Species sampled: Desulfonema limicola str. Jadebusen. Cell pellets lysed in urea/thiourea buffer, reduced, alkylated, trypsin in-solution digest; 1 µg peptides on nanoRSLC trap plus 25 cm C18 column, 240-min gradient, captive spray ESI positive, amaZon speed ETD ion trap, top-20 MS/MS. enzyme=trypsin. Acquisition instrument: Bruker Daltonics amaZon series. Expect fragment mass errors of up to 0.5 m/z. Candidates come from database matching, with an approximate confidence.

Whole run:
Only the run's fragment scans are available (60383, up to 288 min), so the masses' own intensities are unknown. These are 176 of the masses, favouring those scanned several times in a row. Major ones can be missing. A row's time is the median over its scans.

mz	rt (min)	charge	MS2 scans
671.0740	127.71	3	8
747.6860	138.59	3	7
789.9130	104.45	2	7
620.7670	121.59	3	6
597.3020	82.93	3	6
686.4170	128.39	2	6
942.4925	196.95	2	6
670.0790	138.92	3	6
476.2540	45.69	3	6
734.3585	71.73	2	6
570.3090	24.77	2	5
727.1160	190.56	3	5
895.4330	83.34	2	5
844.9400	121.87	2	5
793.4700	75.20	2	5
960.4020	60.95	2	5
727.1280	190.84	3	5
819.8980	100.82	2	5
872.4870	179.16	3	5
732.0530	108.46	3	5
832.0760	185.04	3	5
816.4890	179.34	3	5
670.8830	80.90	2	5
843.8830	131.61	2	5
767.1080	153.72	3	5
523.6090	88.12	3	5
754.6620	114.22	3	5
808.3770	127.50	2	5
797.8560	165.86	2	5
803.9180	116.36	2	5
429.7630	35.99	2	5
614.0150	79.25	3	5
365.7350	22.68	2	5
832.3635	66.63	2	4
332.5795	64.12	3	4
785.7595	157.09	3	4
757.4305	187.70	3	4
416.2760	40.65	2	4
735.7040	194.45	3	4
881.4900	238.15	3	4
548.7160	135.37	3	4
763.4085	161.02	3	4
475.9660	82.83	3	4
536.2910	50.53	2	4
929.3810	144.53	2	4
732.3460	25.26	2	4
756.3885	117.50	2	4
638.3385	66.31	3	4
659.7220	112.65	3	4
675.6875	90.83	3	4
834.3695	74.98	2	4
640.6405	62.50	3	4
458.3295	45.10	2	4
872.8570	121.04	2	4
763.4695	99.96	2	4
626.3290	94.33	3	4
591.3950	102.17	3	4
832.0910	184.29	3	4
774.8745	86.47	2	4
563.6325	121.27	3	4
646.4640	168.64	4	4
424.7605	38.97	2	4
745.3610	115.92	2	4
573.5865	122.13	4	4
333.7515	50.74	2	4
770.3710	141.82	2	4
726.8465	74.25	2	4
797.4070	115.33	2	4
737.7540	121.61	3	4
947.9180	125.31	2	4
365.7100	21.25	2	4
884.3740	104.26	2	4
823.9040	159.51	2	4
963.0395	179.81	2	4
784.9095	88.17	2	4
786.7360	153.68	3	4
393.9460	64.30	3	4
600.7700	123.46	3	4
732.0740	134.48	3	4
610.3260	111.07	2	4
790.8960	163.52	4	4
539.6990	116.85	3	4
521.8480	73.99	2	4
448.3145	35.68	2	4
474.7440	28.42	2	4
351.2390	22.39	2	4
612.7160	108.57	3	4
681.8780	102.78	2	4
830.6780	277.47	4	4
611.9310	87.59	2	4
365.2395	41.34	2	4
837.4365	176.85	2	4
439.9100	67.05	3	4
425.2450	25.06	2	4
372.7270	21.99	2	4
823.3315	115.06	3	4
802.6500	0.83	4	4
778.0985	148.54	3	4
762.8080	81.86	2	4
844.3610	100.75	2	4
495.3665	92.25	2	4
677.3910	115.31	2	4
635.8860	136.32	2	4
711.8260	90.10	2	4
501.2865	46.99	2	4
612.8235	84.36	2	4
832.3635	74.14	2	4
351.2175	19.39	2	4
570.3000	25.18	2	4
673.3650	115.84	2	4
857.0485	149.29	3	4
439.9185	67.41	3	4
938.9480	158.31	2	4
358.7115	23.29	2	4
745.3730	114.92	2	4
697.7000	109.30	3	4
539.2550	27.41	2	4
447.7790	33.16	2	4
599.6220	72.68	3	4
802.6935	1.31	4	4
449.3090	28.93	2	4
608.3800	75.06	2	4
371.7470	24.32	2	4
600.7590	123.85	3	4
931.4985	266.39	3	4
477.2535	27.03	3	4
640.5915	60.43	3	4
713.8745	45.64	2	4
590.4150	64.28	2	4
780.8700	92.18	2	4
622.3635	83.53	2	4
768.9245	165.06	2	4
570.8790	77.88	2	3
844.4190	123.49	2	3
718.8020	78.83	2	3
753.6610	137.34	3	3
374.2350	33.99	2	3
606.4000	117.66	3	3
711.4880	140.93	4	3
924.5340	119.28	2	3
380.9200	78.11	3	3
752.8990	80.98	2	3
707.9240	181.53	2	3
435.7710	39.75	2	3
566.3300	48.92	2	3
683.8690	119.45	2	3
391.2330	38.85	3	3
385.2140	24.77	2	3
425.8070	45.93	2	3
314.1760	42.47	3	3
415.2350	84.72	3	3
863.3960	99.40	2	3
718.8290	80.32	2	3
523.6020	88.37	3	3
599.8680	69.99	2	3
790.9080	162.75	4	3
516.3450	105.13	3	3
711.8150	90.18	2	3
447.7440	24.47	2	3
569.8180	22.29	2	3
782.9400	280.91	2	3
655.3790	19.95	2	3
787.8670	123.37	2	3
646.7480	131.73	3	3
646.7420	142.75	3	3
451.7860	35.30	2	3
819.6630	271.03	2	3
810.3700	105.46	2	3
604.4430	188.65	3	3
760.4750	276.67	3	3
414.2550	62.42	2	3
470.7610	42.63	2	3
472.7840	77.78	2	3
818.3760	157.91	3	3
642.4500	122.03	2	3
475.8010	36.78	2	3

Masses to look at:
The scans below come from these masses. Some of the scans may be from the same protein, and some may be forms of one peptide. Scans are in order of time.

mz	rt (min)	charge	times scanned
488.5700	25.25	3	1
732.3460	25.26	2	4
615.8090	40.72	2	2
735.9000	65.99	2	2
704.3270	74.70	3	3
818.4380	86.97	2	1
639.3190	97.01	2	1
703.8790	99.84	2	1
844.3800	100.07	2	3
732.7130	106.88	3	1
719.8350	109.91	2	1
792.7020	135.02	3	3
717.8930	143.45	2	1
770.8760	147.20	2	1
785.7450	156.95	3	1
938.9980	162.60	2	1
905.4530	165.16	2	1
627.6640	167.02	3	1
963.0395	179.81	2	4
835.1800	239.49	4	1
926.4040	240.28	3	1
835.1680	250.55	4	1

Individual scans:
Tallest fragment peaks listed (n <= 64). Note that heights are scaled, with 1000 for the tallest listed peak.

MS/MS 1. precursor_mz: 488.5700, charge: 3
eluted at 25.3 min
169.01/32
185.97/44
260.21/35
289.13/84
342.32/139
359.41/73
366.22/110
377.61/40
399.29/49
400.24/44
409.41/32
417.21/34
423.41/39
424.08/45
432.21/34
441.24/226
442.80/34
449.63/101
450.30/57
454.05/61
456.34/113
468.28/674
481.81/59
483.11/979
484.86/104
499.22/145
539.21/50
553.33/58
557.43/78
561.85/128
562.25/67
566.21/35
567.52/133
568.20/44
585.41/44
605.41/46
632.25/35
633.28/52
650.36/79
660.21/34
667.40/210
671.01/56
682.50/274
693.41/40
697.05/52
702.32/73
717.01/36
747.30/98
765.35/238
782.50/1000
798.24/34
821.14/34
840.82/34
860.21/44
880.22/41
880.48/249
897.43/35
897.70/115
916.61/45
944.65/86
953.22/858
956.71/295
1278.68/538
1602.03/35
Identified fragments:
342.32 → b3
399.29 → y7^2+
449.63 → b8^2+
450.30 → y4-H2O
456.34 → y8^2+
468.28 → y4
499.22 → b9^2+
561.85 → y10^2+
567.52 → y5
667.40 → b6
682.50 → y6
697.05 → y12^2+
782.50 → b7
880.48 → b8-NH3
897.43 → b8
1278.68 → y11
Top candidate: ANRPNNDDVGTYK, probability 99%

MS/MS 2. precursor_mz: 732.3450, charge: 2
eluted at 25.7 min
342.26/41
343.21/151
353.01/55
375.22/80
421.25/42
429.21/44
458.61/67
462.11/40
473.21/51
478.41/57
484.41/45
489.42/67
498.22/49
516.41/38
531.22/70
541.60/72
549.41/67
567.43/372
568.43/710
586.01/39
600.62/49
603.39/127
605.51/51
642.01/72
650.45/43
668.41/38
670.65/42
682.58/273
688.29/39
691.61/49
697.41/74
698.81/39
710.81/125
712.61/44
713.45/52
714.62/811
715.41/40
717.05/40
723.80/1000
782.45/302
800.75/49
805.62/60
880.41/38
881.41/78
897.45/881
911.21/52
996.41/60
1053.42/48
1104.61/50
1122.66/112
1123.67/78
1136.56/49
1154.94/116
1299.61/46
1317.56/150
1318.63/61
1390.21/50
Same neutral mass as scan 1, at another charge and at about the same time. Shared peaks include scan 1's b3, b7, b8, y5 and y6.
Identified fragments:
342.26 → b3
421.25 → b4-H2O
549.41 → y5-H2O
567.43 → y5
650.45 → b6-NH3
682.58 → y6
723.80 → precursor-H2O^2+
782.45 → b7
880.41 → b8-NH3
897.45 → b8
996.41 → b9
1053.42 → b10
1104.61 → y10-H2O
1122.66 → y10
1123.67 → y10 13C
1136.56 → b11-H2O
1154.94 → b11
1299.61 → b12-H2O
1317.56 → b12
1318.63 → b12 13C
Top candidate: ANRPNNDDVGTYK, probability 99%

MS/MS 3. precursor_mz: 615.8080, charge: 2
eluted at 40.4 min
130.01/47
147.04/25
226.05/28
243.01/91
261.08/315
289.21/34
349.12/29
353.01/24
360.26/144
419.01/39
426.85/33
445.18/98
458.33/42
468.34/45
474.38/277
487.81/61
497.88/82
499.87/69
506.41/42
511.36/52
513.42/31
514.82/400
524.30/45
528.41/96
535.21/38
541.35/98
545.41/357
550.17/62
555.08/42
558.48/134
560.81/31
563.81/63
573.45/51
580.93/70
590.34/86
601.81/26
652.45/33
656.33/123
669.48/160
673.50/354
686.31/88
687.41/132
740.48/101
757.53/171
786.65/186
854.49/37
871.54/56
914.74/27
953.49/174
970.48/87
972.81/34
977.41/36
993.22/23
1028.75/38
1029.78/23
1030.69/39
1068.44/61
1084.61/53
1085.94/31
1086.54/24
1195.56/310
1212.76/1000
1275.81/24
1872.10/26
Identified fragments:
147.04 → y1
261.08 → y2
289.21 → a3
360.26 → y3
445.18 → b4
474.38 → y4
514.82 → y9^2+
528.41 → y5-NH3
541.35 → b5-NH3
545.41 → y5
558.48 → b5
656.33 → y6-NH3
669.48 → b6-NH3
673.50 → y6
686.31 → b6
740.48 → b7-NH3
757.53 → b7
786.65 → y7
854.49 → b8-NH3
871.54 → b8
914.74 → y8
953.49 → b9-NH3
970.48 → b9
1028.75 → y9
1029.78 → y9 13C
1084.61 → b10
Top candidate: MANQLQANVNK, probability 99%

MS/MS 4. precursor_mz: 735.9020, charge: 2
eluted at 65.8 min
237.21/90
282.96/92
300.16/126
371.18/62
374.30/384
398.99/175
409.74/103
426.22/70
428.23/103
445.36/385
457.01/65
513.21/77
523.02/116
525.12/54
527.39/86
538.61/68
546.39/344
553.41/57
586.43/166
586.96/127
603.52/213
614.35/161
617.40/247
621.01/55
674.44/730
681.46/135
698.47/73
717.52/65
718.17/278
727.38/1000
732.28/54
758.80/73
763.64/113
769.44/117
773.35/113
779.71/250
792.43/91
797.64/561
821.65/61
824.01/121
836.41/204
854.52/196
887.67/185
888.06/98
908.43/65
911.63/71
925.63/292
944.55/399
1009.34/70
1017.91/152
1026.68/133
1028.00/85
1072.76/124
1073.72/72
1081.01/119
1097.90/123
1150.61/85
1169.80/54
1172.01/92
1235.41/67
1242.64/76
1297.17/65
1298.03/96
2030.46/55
Identified fragments:
300.16 → b3
374.30 → y3
428.23 → y4-NH3 or a5
445.36 → y4
527.39 → b6
546.39 → y5
586.43 → y13^2+
617.40 → y6
674.44 → y7
681.46 → b8-NH3
698.47 → b8
727.38 → precursor-H2O^2+
797.64 → b9
854.52 → b10
887.67 → y9
908.43 → b11-NH3
925.63 → b11
944.55 → y10
1026.68 → b12
1072.76 → y12
1073.72 → y12 13C
Top candidate: VTVVGAGNVGATAAQR, probability 99%

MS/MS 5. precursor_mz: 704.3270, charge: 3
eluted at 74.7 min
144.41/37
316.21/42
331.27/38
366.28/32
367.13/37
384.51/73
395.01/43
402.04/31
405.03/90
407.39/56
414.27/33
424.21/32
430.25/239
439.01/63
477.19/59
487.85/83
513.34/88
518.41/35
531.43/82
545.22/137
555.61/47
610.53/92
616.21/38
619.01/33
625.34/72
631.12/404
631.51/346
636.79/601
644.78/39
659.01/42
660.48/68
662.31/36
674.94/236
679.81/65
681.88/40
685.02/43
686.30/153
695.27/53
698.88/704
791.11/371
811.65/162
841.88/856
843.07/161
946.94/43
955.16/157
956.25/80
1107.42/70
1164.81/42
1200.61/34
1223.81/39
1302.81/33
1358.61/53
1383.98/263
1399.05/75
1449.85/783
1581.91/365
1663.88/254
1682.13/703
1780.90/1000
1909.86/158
Identified fragments:
331.27 → b3
407.39 → y11^3+
430.25 → b4
487.85 → y9^2+
513.34 → b5-H2O
531.43 → b5
545.22 → y10^2+
610.53 → y11^2+
662.31 → b6
674.94 → y12^2+
791.11 → y14^2+
811.65 → y8
841.88 → y15^2+
955.16 → y17^2+
1449.85 → y13
1663.88 → y15-H2O
1682.13 → y15
1780.90 → y16
Top candidate: SDQVTMTEMNYGPDRPAAK, probability 99%

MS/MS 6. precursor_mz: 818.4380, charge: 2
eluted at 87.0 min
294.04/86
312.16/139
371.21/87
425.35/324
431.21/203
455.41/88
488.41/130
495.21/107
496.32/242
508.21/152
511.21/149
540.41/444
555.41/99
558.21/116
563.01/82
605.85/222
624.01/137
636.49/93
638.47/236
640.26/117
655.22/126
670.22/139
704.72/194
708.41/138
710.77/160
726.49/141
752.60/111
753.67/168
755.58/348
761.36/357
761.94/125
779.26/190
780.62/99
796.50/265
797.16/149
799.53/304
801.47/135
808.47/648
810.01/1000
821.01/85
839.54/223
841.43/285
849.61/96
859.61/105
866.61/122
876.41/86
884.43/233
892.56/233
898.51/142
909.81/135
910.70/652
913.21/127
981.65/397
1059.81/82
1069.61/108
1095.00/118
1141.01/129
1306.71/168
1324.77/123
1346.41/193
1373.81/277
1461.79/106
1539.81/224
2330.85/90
Identified fragments:
312.16 → y2
425.35 → y3
496.32 → y4
638.47 → y6
704.72 → y14^2+
708.41 → b7-H2O
726.49 → b7
752.60 → y7
761.36 → y15^2+
839.54 → y8
866.61 → b9-H2O
884.43 → b9
892.56 → y9-H2O
910.70 → y9
981.65 → y10
1069.61 → b11
1306.71 → b14-H2O
1324.77 → b14
1461.79 → b15
Top candidate: DLNQALAASNAAAIHR, probability 99%

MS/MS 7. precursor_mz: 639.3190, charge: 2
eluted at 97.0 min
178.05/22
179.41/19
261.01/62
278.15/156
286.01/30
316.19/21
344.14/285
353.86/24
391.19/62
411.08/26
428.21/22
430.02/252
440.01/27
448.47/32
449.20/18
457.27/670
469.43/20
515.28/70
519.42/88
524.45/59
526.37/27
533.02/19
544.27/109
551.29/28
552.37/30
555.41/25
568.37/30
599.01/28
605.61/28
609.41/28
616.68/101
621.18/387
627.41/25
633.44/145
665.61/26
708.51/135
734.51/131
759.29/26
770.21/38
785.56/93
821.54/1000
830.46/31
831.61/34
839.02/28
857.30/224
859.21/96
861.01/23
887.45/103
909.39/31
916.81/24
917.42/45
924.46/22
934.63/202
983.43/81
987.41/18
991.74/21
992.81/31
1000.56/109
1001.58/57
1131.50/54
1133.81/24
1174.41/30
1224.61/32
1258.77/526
Identified fragments:
278.15 → y2
316.19 → a3
344.14 → b3
391.19 → y3
448.47 → y4
457.27 → b4
519.42 → y5
524.45 → y10^2+
526.37 → b5-H2O
544.27 → b5
627.41 → b6-H2O
633.44 → y6
734.51 → y7
759.29 → b7
821.54 → y8
830.46 → b8
887.45 → b9
934.63 → y9
983.43 → b10-NH3
1000.56 → b10
1001.58 → b10 13C
1131.50 → b11
Top candidate: DDLISTNAGIMK, probability 99%

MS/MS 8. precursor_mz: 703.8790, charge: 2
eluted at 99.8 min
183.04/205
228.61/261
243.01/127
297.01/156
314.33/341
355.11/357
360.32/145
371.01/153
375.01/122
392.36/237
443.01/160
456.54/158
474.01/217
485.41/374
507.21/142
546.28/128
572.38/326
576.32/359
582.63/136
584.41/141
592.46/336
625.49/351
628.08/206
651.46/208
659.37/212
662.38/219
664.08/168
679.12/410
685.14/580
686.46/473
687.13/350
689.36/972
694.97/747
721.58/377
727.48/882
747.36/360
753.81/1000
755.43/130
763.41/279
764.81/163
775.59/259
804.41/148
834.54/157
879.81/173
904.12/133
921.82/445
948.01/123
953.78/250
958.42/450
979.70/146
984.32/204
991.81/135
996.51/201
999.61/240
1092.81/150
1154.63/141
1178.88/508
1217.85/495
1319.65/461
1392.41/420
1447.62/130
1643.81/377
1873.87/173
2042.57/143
Identified fragments:
392.36 → y4
485.41 → b5
546.28 → y11^2+
572.38 → b6
592.46 → y6
721.58 → y7
834.54 → y8
921.82 → y9
996.51 → b10-H2O
1154.63 → b12-H2O
1178.88 → y12
Top candidate: NLSAVSIESLSASK selected as M+1, probability 99%

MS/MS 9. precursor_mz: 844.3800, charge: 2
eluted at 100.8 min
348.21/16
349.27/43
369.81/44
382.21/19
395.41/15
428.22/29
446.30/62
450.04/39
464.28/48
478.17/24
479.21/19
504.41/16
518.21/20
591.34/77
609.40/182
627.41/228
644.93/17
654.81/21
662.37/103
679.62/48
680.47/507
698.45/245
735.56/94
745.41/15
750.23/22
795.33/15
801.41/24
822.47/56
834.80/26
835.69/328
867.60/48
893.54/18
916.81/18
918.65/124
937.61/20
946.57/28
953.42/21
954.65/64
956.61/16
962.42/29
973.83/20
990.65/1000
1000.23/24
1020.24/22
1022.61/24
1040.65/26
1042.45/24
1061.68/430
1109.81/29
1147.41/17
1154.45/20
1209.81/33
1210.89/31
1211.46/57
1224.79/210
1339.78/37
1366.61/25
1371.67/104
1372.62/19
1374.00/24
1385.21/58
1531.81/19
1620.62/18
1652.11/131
Identified fragments:
349.27 → y3
446.30 → b5-H2O
464.28 → b5
609.40 → b6-H2O
627.41 → b6
680.47 → b7-H2O
698.45 → b7
735.56 → y7
822.47 → y8
835.69 → precursor-H2O^2+
953.42 → b10
990.65 → y10
1022.61 → b11-H2O
1040.65 → b11
1061.68 → y11
1224.79 → y12
1339.78 → b14
1371.67 → y13
1372.62 → y13 13C
Top candidate: TGSAFYAPASSAVEMAK, probability 99%

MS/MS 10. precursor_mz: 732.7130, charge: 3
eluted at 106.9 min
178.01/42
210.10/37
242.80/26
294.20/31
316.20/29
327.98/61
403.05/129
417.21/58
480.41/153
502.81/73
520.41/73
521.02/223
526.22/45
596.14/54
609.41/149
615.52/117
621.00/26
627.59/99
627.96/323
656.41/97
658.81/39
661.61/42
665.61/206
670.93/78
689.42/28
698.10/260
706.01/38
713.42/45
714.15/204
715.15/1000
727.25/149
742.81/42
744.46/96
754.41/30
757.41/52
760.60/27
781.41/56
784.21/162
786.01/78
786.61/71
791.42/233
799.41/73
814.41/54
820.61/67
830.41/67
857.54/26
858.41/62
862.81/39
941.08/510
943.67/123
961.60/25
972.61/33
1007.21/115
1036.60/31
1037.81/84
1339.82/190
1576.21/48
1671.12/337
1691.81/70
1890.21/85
Identified fragments:
316.20 → b3
521.02 → b9^2+
609.41 → b6-H2O
615.52 → y5
621.00 → b11^2+
627.59 → y11^2+ or b6
661.61 → b12-H2O^2+
714.15 → y18^3+
744.46 → y6
791.42 → b14^2+
857.54 → y7
941.08 → y16^2+
943.67 → b8
1339.82 → b12
1671.12 → y14
Top candidate: GEEPITC(cam)RPAEVLEPELEK, probability 99%

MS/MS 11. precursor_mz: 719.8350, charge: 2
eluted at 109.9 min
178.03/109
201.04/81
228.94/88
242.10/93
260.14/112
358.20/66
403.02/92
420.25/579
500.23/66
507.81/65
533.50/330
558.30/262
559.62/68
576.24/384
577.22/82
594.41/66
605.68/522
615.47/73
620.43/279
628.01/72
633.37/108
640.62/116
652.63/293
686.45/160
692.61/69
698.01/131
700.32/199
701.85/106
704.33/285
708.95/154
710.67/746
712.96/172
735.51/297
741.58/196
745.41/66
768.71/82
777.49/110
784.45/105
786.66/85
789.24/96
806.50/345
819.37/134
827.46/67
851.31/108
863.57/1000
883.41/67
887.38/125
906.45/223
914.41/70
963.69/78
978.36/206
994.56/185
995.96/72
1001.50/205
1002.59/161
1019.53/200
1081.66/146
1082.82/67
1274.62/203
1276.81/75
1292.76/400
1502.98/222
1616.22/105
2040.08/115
Identified fragments:
260.14 → y2
358.20 → b3
420.25 → y3
533.50 → y4
558.30 → b5-H2O
576.24 → b5
577.22 → b5 13C
605.68 → y11^2+
615.47 → b6-H2O
620.43 → y5
633.37 → b6
686.45 → b7-H2O
704.33 → b7
710.67 → precursor-H2O^2+
735.51 → y6
806.50 → y7
819.37 → b8
863.57 → y8
906.45 → b9
994.56 → y9
1001.50 → b10-H2O
1002.59 → b10-H2O 13C
1019.53 → b10
1081.66 → y10
1082.82 → y10 13C
1274.62 → b12-H2O
1292.76 → b12
Top candidate: DLESMGADSIC(cam)IK, probability 99%

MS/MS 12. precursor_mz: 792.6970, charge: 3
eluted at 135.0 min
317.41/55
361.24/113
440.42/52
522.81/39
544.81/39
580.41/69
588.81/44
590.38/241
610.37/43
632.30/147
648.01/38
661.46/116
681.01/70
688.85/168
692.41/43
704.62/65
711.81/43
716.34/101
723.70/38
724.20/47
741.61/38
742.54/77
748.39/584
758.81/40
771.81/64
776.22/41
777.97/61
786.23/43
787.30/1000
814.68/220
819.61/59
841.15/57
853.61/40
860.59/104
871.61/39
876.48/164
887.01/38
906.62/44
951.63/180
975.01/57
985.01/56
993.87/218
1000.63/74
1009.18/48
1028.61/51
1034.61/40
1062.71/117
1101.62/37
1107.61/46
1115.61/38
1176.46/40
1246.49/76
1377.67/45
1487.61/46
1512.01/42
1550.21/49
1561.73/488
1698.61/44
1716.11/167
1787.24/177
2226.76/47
Identified fragments:
361.24 → y2
588.81 → y9^2+
590.38 → y4
632.30 → y10^2+
661.46 → y5
688.85 → y11^2+
748.39 → y6
814.68 → b14^2+
876.48 → y7
951.63 → b17^2+
993.87 → y17^2+
1000.63 → b9
1062.71 → y8
1101.62 → b19^2+
1176.46 → y9
1716.11 → b15
1787.24 → b16
Top candidate: FDKPGENLVISNWQSADNWR, probability 99%

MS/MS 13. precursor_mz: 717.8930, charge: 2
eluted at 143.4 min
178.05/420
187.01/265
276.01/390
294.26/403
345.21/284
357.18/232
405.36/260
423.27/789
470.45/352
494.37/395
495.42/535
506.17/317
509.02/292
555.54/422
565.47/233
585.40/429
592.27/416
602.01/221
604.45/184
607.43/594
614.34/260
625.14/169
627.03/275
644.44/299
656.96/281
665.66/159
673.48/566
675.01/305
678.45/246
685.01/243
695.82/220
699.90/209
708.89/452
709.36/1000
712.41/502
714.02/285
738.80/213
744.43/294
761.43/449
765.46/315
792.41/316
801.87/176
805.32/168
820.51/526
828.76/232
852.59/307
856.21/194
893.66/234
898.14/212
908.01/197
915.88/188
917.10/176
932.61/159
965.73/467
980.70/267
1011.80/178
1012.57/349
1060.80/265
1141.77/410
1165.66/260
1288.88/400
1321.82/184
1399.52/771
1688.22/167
Identified fragments:
294.26 → y2
357.18 → b3
405.36 → y3-H2O
423.27 → y3
470.45 → b4
494.37 → y4
565.47 → b5-H2O
604.45 → y11^2+
607.43 → y5
678.45 → y6
709.36 → precursor-H2O^2+
765.46 → y7
828.76 → b8
852.59 → y8
965.73 → y9
1012.57 → b10
1060.80 → y10-H2O
1141.77 → b11
1288.88 → b12
1321.82 → y12
Top candidate: INEIISSAIAEFK, probability 99%

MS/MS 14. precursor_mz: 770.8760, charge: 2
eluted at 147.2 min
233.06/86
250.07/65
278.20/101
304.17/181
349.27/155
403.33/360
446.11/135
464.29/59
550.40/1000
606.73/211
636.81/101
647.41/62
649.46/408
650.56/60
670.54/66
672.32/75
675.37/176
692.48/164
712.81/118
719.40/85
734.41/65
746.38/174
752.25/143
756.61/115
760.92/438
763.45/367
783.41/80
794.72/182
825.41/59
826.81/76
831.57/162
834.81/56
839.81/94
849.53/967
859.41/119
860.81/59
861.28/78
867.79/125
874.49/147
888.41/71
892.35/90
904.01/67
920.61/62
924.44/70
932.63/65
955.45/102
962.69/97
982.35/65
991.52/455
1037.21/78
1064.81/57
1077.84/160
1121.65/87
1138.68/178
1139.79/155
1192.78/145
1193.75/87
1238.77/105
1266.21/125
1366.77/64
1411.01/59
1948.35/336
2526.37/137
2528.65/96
Identified fragments:
278.20 → b2
304.17 → y2
349.27 → b3
403.33 → y3
464.29 → b4
550.40 → y4
649.46 → y5
650.56 → y5 13C
675.37 → b6-NH3
692.48 → b6
746.38 → b7-NH3
763.45 → b7
831.57 → y7-H2O
849.53 → y7
874.49 → b8-H2O
892.35 → b8
962.69 → y8
991.52 → b9
1077.84 → y9
1121.65 → b10-NH3
1138.68 → b10
1139.79 → b10 13C
1192.78 → y10
1193.75 → y10 13C
1366.77 → b12
Top candidate: NYADDLAEVFVER, probability 99%

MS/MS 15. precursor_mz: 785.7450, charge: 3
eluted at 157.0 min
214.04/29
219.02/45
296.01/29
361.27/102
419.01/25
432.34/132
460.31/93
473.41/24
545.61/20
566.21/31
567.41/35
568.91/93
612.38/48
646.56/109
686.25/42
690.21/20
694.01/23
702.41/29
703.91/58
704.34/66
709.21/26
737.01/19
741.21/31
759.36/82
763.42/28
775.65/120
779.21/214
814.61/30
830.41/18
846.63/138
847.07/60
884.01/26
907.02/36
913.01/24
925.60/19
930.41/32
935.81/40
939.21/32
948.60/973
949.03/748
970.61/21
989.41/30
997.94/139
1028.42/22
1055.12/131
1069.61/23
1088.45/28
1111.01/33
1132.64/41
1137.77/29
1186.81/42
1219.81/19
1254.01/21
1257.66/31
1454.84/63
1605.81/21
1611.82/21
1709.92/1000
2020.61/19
Identified fragments:
361.27 → b3
432.34 → a4
460.31 → b4
473.41 → y4
568.91 → y11^2+
612.38 → y12^2+
646.56 → b5
703.91 → y19^3+
763.42 → y7-NH3
846.63 → y16-H2O^2+
948.60 → y17^2+
997.94 → y18^2+
1055.12 → y19^2+
1132.64 → b9
1219.81 → b10
1709.92 → y16
Top candidate: FVNVWEPLFSPDGSHVAAQVR, probability 90%

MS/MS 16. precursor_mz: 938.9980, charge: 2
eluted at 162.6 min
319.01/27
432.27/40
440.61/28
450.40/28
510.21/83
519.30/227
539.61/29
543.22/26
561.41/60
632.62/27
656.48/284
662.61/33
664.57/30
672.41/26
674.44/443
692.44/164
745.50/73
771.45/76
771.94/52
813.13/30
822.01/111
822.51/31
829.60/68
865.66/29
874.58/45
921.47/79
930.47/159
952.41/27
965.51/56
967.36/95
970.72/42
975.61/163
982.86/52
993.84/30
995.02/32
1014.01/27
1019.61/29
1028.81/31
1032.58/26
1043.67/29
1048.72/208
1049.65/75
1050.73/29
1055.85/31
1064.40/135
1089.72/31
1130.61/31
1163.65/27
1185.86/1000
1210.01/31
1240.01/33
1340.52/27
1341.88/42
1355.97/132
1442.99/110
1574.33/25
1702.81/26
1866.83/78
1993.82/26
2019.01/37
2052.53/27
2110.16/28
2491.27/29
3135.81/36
Identified fragments:
432.27 → y3
519.30 → y4
561.41 → b6-H2O
632.62 → y5
664.57 → a7
674.44 → b7-H2O
692.44 → b7
745.50 → y6
813.13 → y15-H2O^2+
822.01 → y15^2+
865.66 → y16^2+
874.58 → y7
975.61 → y8
1185.86 → y10
1341.88 → b13-NH3
1355.97 → y12
1442.99 → y13
Top candidate: FSTVSGIPITELLSQER, probability 99%

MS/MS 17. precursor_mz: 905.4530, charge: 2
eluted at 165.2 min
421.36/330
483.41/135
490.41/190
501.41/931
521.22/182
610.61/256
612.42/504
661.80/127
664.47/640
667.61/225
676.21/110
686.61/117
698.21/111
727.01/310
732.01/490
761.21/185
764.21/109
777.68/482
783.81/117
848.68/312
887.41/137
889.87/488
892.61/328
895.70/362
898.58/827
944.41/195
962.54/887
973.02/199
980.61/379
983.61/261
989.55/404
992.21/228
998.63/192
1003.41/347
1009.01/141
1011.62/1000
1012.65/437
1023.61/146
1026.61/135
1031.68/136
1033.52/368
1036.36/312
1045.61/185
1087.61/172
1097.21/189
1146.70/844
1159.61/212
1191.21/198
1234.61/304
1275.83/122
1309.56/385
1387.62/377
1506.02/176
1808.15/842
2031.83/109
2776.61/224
Identified fragments:
483.41 → y5-H2O
501.41 → y5
612.42 → y11^2+
664.47 → y6
667.61 → y12-H2O^2+
777.68 → y7
848.68 → y8
944.41 → b8-H2O
962.54 → b8
1011.62 → y9
1012.65 → y9 13C
1033.52 → b9
1146.70 → b10
1506.02 → b13
Top candidate: DIDDQVLYAIYPVTGK, probability 99%

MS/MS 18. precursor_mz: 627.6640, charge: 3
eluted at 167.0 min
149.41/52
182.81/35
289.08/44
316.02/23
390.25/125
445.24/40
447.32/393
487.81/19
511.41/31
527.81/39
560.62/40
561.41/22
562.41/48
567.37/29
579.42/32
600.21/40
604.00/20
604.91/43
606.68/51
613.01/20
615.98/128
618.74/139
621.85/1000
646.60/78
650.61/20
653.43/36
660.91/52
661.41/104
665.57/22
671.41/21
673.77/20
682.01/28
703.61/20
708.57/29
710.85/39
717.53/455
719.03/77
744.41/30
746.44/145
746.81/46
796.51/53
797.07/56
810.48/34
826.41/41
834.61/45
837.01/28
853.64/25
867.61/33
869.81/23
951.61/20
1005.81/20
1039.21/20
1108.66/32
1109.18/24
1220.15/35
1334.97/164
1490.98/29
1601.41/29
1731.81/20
Identified fragments:
289.08 → y2
390.25 → y3
447.32 → y4
567.37 → b6
660.91 → b13^2+
708.57 → b14-H2O^2+
717.53 → b14^2+
744.41 → y7
796.51 → b16^2+
853.64 → b17^2+
1490.98 → b15
Top candidate: TSHAAVEPLVMALLGTNR selected as M+1, probability 99%

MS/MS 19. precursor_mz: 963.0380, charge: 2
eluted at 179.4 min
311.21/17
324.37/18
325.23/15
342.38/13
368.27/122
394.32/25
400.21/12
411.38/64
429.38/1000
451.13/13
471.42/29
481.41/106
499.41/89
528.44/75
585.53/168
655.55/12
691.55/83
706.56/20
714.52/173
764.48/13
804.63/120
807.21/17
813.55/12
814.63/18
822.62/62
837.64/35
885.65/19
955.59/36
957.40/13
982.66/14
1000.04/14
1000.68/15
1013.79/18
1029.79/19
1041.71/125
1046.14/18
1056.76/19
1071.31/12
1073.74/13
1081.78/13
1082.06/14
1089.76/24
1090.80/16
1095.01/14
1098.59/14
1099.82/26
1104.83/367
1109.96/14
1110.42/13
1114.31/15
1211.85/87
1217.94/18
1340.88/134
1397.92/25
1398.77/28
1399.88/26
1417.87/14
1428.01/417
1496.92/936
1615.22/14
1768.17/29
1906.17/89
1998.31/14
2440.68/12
Identified fragments:
411.38 → y4-H2O
429.38 → y4
528.44 → y5
585.53 → y6
714.52 → y7
813.55 → y8
1041.71 → y10
1211.85 → b11
1340.88 → b12
1397.92 → b13
1496.92 → b14
Top candidate: ALC(cam)DVVLIDIVEGVPQGK, probability 90%

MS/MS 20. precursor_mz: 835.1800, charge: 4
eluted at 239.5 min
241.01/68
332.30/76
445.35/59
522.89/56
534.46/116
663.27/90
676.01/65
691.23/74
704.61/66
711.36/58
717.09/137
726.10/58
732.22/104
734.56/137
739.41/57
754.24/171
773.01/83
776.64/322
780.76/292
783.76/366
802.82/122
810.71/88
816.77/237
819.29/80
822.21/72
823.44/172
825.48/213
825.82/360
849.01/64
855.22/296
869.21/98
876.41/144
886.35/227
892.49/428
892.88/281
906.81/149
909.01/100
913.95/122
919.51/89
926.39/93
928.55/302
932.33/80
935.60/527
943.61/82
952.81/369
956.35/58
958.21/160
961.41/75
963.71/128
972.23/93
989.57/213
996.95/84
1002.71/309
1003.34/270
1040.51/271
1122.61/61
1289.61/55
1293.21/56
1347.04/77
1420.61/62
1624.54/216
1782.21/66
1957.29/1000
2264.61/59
Identified fragments:
332.30 → b3
534.46 → b5
663.27 → b6
717.09 → y20^3+ or b13^2+
776.64 → b7
783.76 → y22^3+
810.71 → y23-H2O^3+
816.77 → y23^3+
886.35 → y25-H2O^3+
892.49 → y25^3+
919.51 → b26^3+
928.55 → y8
935.60 → y26^3+
952.81 → b27^3+ or y18^2+
989.57 → b9
1002.71 → y28^3+
1040.51 → y29^3+
1122.61 → y10
1624.54 → y30-H2O^2+
Top candidate: AFIAMELNVSIENTHAFVLGGHGDTMVPLPR selected as M+1, probability 70%; alternatively AFIAMELNVSIEN(deam)THAFVLGGHGDTMVPLPR, probability 10%; alternatively something unlisted, probability 20%
The extra dalton could be deamidation or an isotope peak.

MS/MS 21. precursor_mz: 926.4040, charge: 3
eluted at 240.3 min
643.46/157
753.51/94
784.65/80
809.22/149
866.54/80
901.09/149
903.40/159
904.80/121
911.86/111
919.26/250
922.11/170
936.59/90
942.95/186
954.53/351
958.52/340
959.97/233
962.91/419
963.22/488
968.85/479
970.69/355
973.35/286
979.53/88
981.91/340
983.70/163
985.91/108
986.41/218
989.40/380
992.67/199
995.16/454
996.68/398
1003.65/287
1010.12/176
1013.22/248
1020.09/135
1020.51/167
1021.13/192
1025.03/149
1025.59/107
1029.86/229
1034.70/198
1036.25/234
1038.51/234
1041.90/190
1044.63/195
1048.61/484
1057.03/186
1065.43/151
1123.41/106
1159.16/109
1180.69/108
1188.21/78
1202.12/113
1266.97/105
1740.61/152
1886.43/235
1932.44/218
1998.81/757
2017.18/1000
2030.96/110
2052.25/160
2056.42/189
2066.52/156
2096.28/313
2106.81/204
Identified fragments: -
Top candidate: no confident match

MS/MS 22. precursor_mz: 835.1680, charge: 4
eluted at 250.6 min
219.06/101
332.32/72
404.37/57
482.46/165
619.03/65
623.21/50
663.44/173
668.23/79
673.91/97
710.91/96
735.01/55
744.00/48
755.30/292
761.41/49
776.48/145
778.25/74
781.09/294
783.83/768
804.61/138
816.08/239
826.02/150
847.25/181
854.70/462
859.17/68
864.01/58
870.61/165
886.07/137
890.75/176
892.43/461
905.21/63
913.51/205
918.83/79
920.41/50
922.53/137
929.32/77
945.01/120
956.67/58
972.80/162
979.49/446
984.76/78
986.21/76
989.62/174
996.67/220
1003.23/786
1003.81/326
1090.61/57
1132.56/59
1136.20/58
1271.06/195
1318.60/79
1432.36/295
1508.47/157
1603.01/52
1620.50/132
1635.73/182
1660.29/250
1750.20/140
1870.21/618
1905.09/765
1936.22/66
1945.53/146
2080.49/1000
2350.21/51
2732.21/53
Identified fragments:
219.06 → b2
332.32 → b3
482.46 → y4
619.03 → y12^2+
663.44 → b6
673.91 → y19^3+
710.91 → y20-H2O^3+
776.48 → b7
783.83 → y22^3+
854.70 → y24^3+
892.43 → y25^3+
945.01 → b17^2+
989.62 → b9
996.67 → y28-H2O^3+
1905.09 → y18
Top candidate: AFIAMELNVSIENTHAFVLGGHGDTMVPLPR selected as M+1, probability 65%; alternatively AFIAMELNVSIEN(deam)THAFVLGGHGDTMVPLPR, probability 15%; alternatively something unlisted, probability 20%
The extra dalton could be deamidation or an isotope peak.

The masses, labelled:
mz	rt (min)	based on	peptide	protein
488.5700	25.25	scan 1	ANRPNNDDVGTYK	Ig domain-containing protein (A0A975GHS4)
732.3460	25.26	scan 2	ANRPNNDDVGTYK	Ig domain-containing protein (A0A975GHS4)
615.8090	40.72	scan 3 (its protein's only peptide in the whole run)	MANQLQANVNK	PspA/IM30 family protein (A0A975B7Z3) (rests on one peptide)
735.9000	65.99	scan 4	VTVVGAGNVGATAAQR	mdh
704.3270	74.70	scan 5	SDQVTMTEMNYGPDRPAAK	Pyruvate carboxylase subunit B, PycB-like (A0A975GFN9)
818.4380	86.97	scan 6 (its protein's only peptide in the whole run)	DLNQALAASNAAAIHR	OmpA-like domain-containing protein (A0A975GGK6) (rests on one peptide)
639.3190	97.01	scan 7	DDLISTNAGIMK	mdh
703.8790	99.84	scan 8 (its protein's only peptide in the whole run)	NLSAVSIESLSASK selected as M+1	Iron-sulfur cluster carrier protein (A0A975BBB8) (rests on one peptide)
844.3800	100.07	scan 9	TGSAFYAPASSAVEMAK	mdh
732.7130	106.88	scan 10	GEEPITC(cam)RPAEVLEPELEK	Pyruvate carboxylase subunit B, PycB-like (A0A975GFN9)
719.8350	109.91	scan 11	DLESMGADSIC(cam)IK	Pyruvate carboxylase subunit B, PycB-like (A0A975GFN9)
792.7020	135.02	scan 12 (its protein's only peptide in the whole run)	FDKPGENLVISNWQSADNWR	Antibiotic biosynthesis monooxygenase domain-containing protein (A0A975B705) (rests on one peptide)
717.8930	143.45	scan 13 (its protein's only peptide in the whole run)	INEIISSAIAEFK	panB (rests on one peptide)
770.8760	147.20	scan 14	NYADDLAEVFVER	Pyruvate carboxylase subunit B, PycB-like (A0A975GFN9)
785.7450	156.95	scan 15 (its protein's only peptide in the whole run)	FVNVWEPLFSPDGSHVAAQVR	tmcD (rests on one peptide)
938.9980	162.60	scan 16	FSTVSGIPITELLSQER	mdh
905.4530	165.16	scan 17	DIDDQVLYAIYPVTGK	Pyruvate carboxylase subunit B, PycB-like (A0A975GFN9)
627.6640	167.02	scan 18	TSHAAVEPLVMALLGTNR selected as M+1	Pyruvate carboxylase subunit B, PycB-like (A0A975GFN9)
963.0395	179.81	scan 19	ALC(cam)DVVLIDIVEGVPQGK	mdh
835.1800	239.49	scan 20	AFIAMELNVSIENTHAFVLGGHGDTMVPLPR selected as M+1 (uncertain)	mdh, if the peptide is right
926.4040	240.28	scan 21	unassigned	-
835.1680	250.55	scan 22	AFIAMELNVSIENTHAFVLGGHGDTMVPLPR selected as M+1 (uncertain)	mdh, if the peptide is right

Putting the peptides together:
- Scans 4, 7, 9, 16 and 19: 5 peptides of Malate dehydrogenase (mdh, A0A975B9P4). These scans cover residues 5-20, 25-42, 89-100, 185-201 and 222-238 of its 310 residues. Scans 20 and 22 may belong here too.
- Scans 5, 10, 11, 14, 17 and 18: 6 peptides of Pyruvate carboxylase subunit B, PycB-like (dnl_16480, A0A975GFN9). These scans cover residues 2-20, 111-123, 187-199, 262-279, 426-444 and 455-470 of its 671 residues.